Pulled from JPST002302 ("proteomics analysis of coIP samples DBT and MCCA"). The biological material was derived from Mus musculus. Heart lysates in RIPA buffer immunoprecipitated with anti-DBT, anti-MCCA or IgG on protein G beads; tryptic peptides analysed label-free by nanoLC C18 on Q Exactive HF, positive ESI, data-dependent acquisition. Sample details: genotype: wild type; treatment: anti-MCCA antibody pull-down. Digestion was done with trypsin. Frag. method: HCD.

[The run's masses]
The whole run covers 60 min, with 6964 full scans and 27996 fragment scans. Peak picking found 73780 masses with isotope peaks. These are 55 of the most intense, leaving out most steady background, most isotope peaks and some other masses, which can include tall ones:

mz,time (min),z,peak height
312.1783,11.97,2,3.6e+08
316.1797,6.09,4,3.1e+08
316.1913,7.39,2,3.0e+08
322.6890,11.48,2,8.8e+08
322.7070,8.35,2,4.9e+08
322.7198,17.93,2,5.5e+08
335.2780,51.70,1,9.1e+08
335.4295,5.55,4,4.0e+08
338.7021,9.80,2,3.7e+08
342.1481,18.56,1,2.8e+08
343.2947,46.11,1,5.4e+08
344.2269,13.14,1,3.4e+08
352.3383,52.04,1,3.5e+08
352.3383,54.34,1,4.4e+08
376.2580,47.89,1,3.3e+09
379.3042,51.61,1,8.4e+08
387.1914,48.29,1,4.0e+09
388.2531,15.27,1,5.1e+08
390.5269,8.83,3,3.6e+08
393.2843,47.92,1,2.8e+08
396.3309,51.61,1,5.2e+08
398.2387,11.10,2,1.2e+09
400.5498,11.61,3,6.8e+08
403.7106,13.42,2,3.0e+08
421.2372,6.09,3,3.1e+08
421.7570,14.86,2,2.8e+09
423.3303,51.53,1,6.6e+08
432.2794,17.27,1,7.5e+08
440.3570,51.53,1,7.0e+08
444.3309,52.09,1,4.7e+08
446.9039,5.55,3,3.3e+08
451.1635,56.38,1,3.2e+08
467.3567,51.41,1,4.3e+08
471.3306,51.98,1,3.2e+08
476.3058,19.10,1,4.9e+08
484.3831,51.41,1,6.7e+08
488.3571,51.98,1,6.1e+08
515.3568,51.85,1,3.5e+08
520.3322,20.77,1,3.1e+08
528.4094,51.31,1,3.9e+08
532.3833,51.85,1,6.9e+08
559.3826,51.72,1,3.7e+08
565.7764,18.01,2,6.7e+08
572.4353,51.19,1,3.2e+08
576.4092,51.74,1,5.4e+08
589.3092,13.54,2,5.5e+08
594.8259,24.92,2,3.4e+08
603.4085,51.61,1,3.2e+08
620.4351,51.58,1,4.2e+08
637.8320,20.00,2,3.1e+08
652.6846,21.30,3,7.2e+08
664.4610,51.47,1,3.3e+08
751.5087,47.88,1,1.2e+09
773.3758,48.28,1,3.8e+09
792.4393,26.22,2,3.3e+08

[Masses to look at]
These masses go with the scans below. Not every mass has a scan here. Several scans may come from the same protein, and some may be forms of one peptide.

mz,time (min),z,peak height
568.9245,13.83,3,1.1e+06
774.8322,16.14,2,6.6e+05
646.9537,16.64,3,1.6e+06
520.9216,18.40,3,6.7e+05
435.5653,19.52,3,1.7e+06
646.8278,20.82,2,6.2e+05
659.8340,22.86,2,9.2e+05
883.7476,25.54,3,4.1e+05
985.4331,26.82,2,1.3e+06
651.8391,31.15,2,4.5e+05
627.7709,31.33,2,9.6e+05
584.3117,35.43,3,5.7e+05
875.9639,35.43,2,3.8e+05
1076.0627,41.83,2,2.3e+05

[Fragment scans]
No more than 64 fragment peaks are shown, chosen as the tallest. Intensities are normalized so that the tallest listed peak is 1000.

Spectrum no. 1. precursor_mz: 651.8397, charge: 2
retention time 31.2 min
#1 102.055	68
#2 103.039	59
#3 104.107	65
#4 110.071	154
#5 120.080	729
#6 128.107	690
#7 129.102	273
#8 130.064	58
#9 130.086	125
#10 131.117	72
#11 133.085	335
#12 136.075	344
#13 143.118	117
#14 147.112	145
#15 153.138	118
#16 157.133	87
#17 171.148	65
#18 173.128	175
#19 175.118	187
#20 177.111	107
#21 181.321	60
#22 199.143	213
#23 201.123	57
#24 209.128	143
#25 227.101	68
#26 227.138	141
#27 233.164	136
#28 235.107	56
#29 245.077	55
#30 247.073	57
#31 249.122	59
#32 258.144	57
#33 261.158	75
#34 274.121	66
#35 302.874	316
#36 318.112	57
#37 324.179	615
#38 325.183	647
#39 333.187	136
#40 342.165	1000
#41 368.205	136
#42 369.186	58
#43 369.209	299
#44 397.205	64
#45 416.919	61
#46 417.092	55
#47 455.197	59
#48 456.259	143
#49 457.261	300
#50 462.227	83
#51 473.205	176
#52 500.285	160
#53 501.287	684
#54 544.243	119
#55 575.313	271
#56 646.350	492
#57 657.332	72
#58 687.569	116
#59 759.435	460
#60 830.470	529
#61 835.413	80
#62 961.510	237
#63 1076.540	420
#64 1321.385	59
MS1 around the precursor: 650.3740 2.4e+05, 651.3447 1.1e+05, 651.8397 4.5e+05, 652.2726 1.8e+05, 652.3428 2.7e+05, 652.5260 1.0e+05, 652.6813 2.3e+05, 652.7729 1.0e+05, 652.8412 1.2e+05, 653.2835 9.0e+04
Suggested sequence: (+42.01)-LADMALALESAR
Confidence: 80%
Not ruled out: something unlisted, 20%
Peaks accounted for: 175.12 is y1; 333.19 is y3; 462.23 is y4; 575.31 is y5; 646.35 is y6; 759.44 is y7; 830.47 is y8; 961.51 is y9; 1076.54 is y10; 227.14 is b2; 342.17 is b3; 473.21 is b4; 544.24 is b5; 657.33 is b6; 209.13 is b2-H2O; 455.20 is b4-H2O; 128.11 is a1; 199.14 is a2; 247.07 is int(DM); 318.11 is int(ADM); 102.06 is imm. E

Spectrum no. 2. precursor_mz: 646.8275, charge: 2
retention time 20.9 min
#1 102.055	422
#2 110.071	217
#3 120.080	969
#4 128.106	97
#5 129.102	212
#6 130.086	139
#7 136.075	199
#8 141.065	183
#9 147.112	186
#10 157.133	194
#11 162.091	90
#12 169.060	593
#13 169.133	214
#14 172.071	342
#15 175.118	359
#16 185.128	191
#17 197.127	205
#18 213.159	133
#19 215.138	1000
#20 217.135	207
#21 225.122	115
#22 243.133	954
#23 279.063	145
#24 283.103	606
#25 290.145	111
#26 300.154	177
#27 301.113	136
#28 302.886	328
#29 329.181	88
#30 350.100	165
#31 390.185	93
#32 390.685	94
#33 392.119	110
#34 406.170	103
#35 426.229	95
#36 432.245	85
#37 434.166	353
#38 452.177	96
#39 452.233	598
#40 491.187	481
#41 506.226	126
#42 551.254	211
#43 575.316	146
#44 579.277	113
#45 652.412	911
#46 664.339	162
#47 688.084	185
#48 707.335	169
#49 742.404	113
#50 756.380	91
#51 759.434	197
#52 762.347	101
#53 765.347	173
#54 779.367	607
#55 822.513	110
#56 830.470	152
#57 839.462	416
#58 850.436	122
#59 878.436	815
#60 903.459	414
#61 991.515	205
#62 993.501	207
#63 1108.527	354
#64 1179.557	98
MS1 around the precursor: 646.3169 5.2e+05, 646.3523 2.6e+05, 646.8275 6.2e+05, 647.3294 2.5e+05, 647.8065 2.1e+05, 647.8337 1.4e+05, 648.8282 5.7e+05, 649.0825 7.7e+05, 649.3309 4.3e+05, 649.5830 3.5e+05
Suggested sequence: LADM(+31.99)ALALESAR
Confidence: 40%
Not ruled out: something unlisted, 60%
Peaks accounted for: 175.12 is y1; 575.32 is y5; 759.43 is y7; 830.47 is y8; 993.50 is y9; 1108.53 is y10; 1179.56 is y11; 185.13 is b2; 300.15 is b3; 742.40 is y7-NH3; 157.13 is a2; 102.06 is imm. E

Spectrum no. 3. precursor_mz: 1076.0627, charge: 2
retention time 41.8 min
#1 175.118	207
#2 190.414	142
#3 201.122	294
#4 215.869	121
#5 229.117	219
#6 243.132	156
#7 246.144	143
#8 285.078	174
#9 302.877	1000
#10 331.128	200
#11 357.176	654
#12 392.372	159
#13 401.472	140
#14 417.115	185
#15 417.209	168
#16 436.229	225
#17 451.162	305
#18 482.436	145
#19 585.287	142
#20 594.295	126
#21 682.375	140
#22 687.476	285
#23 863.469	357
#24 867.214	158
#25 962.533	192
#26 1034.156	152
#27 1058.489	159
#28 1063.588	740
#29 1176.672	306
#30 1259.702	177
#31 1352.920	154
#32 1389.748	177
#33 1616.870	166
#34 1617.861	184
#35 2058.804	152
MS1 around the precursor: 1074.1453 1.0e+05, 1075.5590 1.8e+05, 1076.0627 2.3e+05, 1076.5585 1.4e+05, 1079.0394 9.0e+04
Suggested sequence: DIQLDLEM(+15.99)ITVNTVINFR isolated at M+1
Confidence: 99%
Peaks accounted for: 175.12 is y1; 436.23 is y3; 863.47 is y7; 962.53 is y8; 1063.59 is y9; 1176.67 is y10; 229.12 is b2; 357.18 is b3; 585.29 is b5; 1259.70 is y11-CH4SO; 1616.87 is y14-CH4SO; 201.12 is a2; 1617.86 is y14-CH4SO+i

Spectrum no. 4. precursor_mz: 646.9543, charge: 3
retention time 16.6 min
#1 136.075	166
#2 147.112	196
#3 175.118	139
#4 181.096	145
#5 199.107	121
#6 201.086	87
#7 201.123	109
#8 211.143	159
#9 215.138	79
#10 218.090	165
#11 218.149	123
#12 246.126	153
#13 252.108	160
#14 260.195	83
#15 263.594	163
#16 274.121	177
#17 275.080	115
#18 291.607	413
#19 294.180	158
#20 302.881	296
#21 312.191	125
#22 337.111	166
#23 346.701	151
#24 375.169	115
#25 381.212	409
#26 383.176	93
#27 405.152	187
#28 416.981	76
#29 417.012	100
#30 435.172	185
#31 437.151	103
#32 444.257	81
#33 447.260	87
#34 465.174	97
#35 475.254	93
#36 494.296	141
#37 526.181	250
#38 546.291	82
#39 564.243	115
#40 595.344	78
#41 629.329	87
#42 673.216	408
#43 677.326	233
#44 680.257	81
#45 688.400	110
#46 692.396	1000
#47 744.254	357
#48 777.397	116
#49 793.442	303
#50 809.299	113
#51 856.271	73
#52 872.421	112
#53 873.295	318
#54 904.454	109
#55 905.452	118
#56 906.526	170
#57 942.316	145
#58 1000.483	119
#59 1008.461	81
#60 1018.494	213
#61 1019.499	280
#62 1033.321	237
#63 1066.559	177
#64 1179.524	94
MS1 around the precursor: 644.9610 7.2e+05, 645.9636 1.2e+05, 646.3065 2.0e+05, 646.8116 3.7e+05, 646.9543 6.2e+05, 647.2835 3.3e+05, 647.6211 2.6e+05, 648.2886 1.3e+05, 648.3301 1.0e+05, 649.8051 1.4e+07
Suggested sequence: HNNC(+57.02)M(+15.99)AEC(+57.02)LTPTIYAK
Confidence: 99%
Peaks accounted for: 147.11 is y1; 218.15 is y2; 381.21 is y3; 494.30 is y4; 595.34 is y5; 692.40 is y6; 346.70 is y6²⁺; 793.44 is y7; 906.53 is y8; 1066.56 is y9; 252.11 is b2; 526.18 is b4; 263.59 is b4²⁺; 673.22 is b5; 337.11 is b5²⁺; 744.25 is b6; 873.30 is b7; 437.15 is b7²⁺; 1033.32 is b8; 201.12 is y2-NH3; 680.26 is b6-CH4SO; 809.30 is b7-CH4SO; 856.27 is b7-NH3; 181.10 is int(TP-H2O); 199.11 is int(TP); 201.09 is int(AE); 215.14 is int(LT); 246.13 is int(C(+57.02)L-CO); 274.12 is int(C(+57.02)L); 275.08 is int(NC(+57.02)); 294.18 is int(LTP-H2O); 312.19 is int(LTP); 375.17 is int(C(+57.02)LT); 475.25 is int(PTIY); 546.29 is int(PTIYA); 136.08 is imm. Y

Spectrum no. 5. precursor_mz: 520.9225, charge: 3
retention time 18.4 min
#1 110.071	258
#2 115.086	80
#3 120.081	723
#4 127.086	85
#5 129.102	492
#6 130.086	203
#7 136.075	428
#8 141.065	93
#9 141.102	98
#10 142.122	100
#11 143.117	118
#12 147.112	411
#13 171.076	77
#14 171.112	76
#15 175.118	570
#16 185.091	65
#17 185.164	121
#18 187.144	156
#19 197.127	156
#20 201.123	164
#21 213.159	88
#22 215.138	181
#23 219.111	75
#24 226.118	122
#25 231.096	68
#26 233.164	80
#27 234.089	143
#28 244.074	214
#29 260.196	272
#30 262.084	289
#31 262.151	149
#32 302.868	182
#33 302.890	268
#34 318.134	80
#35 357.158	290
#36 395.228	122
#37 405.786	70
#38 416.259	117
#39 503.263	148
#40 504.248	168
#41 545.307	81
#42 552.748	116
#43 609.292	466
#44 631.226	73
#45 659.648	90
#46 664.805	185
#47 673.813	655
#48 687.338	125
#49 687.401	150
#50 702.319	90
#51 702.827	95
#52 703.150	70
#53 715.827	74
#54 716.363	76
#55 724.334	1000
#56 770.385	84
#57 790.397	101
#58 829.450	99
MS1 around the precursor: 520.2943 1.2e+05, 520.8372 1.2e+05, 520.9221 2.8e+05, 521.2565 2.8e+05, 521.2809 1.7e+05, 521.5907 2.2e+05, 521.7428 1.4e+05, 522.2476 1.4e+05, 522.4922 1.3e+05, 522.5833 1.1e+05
Suggested sequence: ITEIYEGTSEIQR, carrying a sodium ion in place of a proton (+21.982 Da) at an undetermined site
Confidence: 90%
Peaks accounted for: 175.12 is y1; 416.26 is y3; 545.31 is y4; 790.40 is y7; 552.75 is y9²⁺; 609.29 is y10²⁺; 673.81 is y11²⁺; 724.33 is y12²⁺; 215.14 is b2; 716.36 is y6-NH3; 664.81 is y11-H2O²⁺; 715.83 is y12-NH3²⁺; 197.13 is b2-H2O; 187.14 is a2; 136.08 is imm. Y

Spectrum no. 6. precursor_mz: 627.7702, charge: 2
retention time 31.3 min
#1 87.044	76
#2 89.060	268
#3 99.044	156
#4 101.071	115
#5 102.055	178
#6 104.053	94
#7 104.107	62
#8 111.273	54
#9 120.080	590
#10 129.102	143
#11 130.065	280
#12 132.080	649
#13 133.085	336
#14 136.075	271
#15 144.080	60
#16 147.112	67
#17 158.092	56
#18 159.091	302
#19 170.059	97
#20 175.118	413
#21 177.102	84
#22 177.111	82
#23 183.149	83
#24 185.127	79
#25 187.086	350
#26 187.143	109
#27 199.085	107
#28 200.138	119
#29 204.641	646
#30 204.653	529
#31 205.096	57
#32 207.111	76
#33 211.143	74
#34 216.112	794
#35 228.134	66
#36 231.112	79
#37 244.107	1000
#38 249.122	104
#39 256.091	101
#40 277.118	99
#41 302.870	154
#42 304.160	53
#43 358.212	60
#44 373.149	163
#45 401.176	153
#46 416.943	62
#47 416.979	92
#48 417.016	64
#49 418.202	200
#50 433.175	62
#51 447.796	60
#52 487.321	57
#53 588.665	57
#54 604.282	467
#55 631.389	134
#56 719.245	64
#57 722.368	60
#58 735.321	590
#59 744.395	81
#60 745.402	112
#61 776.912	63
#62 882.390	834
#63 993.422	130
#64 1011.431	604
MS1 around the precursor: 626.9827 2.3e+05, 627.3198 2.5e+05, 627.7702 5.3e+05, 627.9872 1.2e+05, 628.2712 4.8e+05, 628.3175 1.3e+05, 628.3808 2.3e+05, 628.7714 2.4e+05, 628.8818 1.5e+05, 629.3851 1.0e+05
Suggested sequence: GWEFMWNER
Confidence: 99%
Peaks accounted for: 175.12 is y1; 304.16 is y2; 418.20 is y3; 604.28 is y4; 735.32 is y5; 882.39 is y6; 1011.43 is y7; 244.11 is b2; 373.15 is b3; 158.09 is y1-NH3; 401.18 is y3-NH3; 993.42 is y7-H2O; 216.11 is a2; 249.12 is int(EF-CO); 277.12 is int(EF); 102.06 is imm. E; 104.05 is imm. M; 120.08 is imm. F; 159.09 is imm. W

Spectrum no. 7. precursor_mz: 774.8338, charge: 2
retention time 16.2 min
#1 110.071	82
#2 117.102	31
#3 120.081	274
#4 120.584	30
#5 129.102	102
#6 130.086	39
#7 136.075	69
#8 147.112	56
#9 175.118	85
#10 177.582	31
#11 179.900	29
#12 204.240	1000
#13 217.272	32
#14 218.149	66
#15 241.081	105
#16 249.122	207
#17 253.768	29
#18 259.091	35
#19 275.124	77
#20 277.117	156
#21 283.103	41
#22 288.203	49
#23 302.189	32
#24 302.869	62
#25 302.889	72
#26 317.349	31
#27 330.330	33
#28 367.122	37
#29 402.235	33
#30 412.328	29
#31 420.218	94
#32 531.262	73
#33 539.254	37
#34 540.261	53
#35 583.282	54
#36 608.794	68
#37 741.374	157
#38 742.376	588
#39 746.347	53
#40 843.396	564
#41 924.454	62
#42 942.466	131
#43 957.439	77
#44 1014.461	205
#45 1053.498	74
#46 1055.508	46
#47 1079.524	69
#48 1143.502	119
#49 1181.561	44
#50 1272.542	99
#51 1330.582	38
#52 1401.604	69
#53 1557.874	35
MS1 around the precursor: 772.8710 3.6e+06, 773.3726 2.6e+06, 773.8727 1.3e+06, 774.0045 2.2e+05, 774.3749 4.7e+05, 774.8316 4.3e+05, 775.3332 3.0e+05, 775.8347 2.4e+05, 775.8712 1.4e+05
Suggested sequence: FEEEGNPYYSSAR
Confidence: 99%
Peaks accounted for: 175.12 is y1; 420.22 is y4; 583.28 is y5; 746.35 is y6; 843.40 is y7; 957.44 is y8; 1014.46 is y9; 1143.50 is y10; 1272.54 is y11; 277.12 is b2; 249.12 is a2; 120.08 is imm. F; 136.08 is imm. Y

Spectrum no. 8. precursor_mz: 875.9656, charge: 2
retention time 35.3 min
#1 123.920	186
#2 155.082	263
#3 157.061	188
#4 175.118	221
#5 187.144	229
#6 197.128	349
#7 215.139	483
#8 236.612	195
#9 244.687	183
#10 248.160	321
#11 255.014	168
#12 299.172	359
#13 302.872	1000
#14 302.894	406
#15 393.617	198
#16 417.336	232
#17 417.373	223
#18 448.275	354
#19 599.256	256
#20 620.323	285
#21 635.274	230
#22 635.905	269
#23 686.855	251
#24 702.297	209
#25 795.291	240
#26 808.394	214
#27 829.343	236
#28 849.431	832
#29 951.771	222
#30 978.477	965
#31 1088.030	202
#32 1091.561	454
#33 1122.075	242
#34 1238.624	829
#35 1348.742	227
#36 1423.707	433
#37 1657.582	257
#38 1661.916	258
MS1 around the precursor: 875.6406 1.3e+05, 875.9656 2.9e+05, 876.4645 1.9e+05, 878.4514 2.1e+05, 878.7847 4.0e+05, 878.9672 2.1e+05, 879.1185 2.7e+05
Suggested sequence: LTLGQFLEGTAGDSLTK
Confidence: 99%
Peaks accounted for: 248.16 is y2; 448.28 is y4; 620.32 is y6; 849.43 is y9; 978.48 is y10; 1091.56 is y11; 1238.62 is y12; 1423.71 is y14; 215.14 is b2; 197.13 is b2-H2O; 187.14 is a2; 299.17 is int(LGQ)

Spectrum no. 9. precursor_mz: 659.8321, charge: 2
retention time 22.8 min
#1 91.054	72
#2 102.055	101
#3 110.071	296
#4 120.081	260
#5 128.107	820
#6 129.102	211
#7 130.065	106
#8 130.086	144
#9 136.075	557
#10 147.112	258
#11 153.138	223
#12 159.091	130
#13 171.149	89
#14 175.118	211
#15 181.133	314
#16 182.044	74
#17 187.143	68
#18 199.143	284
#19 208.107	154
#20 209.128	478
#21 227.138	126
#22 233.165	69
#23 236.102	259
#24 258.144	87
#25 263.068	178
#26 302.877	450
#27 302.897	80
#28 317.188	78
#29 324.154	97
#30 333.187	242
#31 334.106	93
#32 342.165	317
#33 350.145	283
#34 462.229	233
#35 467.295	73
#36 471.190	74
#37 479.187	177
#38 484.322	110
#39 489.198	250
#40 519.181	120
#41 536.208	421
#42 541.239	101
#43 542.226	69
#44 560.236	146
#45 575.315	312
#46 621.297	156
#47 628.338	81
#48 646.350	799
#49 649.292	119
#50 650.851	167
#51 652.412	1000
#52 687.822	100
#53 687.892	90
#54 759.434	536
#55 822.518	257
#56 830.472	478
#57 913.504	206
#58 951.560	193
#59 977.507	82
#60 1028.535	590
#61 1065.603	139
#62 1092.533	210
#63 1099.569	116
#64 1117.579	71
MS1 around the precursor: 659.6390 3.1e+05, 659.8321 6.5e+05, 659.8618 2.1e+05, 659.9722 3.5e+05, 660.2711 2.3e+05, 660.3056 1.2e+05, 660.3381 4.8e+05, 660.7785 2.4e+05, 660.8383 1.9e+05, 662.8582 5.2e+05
Suggested sequence: (+42.01)-LADM(+15.99)ALALESAR
Confidence: 55%
Not ruled out: something unlisted, 45%
Peaks accounted for: 175.12 is y1; 333.19 is y3; 462.23 is y4; 575.32 is y5; 646.35 is y6; 759.43 is y7; 830.47 is y8; 977.51 is y9; 1092.53 is y10; 227.14 is b2; 342.17 is b3; 489.20 is b4; 560.24 is b5; 628.34 is y6-H2O; 913.50 is y9-CH4SO; 1028.54 is y10-CH4SO; 1099.57 is y11-CH4SO; 209.13 is b2-H2O; 324.15 is b3-H2O; 471.19 is b4-H2O; 542.23 is b5-H2O; 128.11 is a1; 199.14 is a2; 334.11 is int(ADM(+15.99)); 102.06 is imm. E

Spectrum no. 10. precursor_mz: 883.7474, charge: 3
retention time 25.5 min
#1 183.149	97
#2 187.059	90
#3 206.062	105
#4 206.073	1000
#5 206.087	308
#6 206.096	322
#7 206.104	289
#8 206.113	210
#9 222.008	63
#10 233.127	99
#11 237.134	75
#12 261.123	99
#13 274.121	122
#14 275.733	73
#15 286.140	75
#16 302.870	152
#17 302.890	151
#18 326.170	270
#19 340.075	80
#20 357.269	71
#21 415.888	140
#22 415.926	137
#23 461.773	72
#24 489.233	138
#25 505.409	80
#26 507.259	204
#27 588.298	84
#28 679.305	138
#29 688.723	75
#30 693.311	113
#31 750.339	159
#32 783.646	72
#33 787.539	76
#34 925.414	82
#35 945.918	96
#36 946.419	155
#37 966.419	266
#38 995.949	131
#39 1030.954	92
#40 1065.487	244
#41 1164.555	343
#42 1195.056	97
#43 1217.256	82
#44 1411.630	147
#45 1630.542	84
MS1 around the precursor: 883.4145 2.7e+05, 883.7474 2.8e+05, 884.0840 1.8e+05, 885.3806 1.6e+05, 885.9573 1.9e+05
Suggested sequence: YPLDVAVTNDC(+57.02)HVVVTDAGDC(+57.02)SLK isolated at M+1
Confidence: 85%
Not ruled out: something unlisted, 15%
Peaks accounted for: 507.26 is y4; 679.31 is y6; 750.34 is y7; 966.42 is y9; 1065.49 is y10; 1164.56 is y11; 945.92 is y17²⁺; 261.12 is b2; 489.23 is b4; 588.30 is b5; 693.31 is b12²⁺; 233.13 is a2; 286.14 is int(DVA); 326.17 is int(PLD); 946.42 is y17²⁺+i

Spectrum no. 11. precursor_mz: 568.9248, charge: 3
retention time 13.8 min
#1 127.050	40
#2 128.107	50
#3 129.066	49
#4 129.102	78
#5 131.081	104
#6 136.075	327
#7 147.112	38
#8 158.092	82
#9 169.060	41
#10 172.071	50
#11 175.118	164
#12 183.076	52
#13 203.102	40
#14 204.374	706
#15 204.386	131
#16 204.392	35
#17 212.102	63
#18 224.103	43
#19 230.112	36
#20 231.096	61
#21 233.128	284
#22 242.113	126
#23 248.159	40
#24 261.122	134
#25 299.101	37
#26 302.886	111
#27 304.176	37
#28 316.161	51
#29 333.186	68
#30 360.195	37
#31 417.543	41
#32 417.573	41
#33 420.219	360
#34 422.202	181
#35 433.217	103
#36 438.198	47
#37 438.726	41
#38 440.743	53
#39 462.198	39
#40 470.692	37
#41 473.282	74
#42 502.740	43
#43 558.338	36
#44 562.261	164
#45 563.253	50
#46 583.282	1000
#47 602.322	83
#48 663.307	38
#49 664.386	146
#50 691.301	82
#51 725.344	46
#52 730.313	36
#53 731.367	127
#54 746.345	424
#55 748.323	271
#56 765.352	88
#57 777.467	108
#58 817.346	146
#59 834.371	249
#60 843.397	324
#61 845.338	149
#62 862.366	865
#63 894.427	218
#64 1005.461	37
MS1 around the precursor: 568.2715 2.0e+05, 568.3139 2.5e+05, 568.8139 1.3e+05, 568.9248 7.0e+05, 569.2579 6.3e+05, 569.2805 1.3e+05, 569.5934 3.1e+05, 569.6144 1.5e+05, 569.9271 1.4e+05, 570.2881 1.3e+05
Relative to scan 7, the neutral mass is about 156.10 Da heavier. The peaks in common include scan 7's y1, y4, y5, y6 and y7. Moved by the same mass: scan 7's b2 to 433.22 (b3 here).
Suggested sequence: RFEEEGNPYYSSAR
Confidence: 99%
Peaks accounted for: 175.12 is y1; 333.19 is y3; 420.22 is y4; 583.28 is y5; 746.35 is y6; 843.40 is y7; 422.20 is y7²⁺; 304.18 is b2; 433.22 is b3; 562.26 is b4; 691.30 is b5; 748.32 is b6; 862.37 is b7; 730.31 is b12²⁺; 158.09 is y1-NH3; 316.16 is y3-NH3; 845.34 is b7-NH3; 663.31 is a5; 834.37 is a7; 563.25 is parent-NH3³⁺; 172.07 is int(GN); 212.10 is int(NP); 233.13 is int(PY-CO); 261.12 is int(PY); 136.08 is imm. Y

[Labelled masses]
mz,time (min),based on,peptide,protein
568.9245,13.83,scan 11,RFEEEGNPYYSSAR,Mccc2
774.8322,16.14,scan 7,FEEEGNPYYSSAR,Mccc2
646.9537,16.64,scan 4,HNNC(+57.02)M(+15.99)AEC(+57.02)LTPTIYAK,Ckmt2
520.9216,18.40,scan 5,ITEIYEGTSEIQR with a sodium ion in place of a proton (+21.982 Da); the site is not settled,Acads
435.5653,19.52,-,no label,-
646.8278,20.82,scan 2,LADM(+31.99)ALALESAR (only a guess),"Acads, if the peptide is right"
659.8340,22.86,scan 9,(+42.01)-LADM(+15.99)ALALESAR (uncertain),"Acads, if the peptide is right"
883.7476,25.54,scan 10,YPLDVAVTNDC(+57.02)HVVVTDAGDC(+57.02)SLK isolated at M+1,Nhlrc1
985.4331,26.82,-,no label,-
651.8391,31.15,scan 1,(+42.01)-LADMALALESAR (uncertain),"Acads, if the peptide is right"
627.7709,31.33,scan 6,GWEFMWNER,Ckmt2 (or a close relative)
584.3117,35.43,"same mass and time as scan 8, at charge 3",LTLGQFLEGTAGDSLTK,Fcn1
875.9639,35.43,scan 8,LTLGQFLEGTAGDSLTK,Fcn1
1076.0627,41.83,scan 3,DIQLDLEM(+15.99)ITVNTVINFR isolated at M+1,Fbln5

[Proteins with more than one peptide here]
- Scans 4 and 6: 2 peptides of Creatine kinase S-type, mitochondrial (Ckmt2, Q6P8J7). These scans cover residues 60-75 and 302-310 of its 419 residues. 1 of the peptides could also come from a close relative.
- Scans 7 and 11: 2 peptides of Methylcrotonoyl-CoA carboxylase beta chain, mitochondrial (Mccc2, Q3ULD5). These scans cover residues 512-525 of its 563 residues.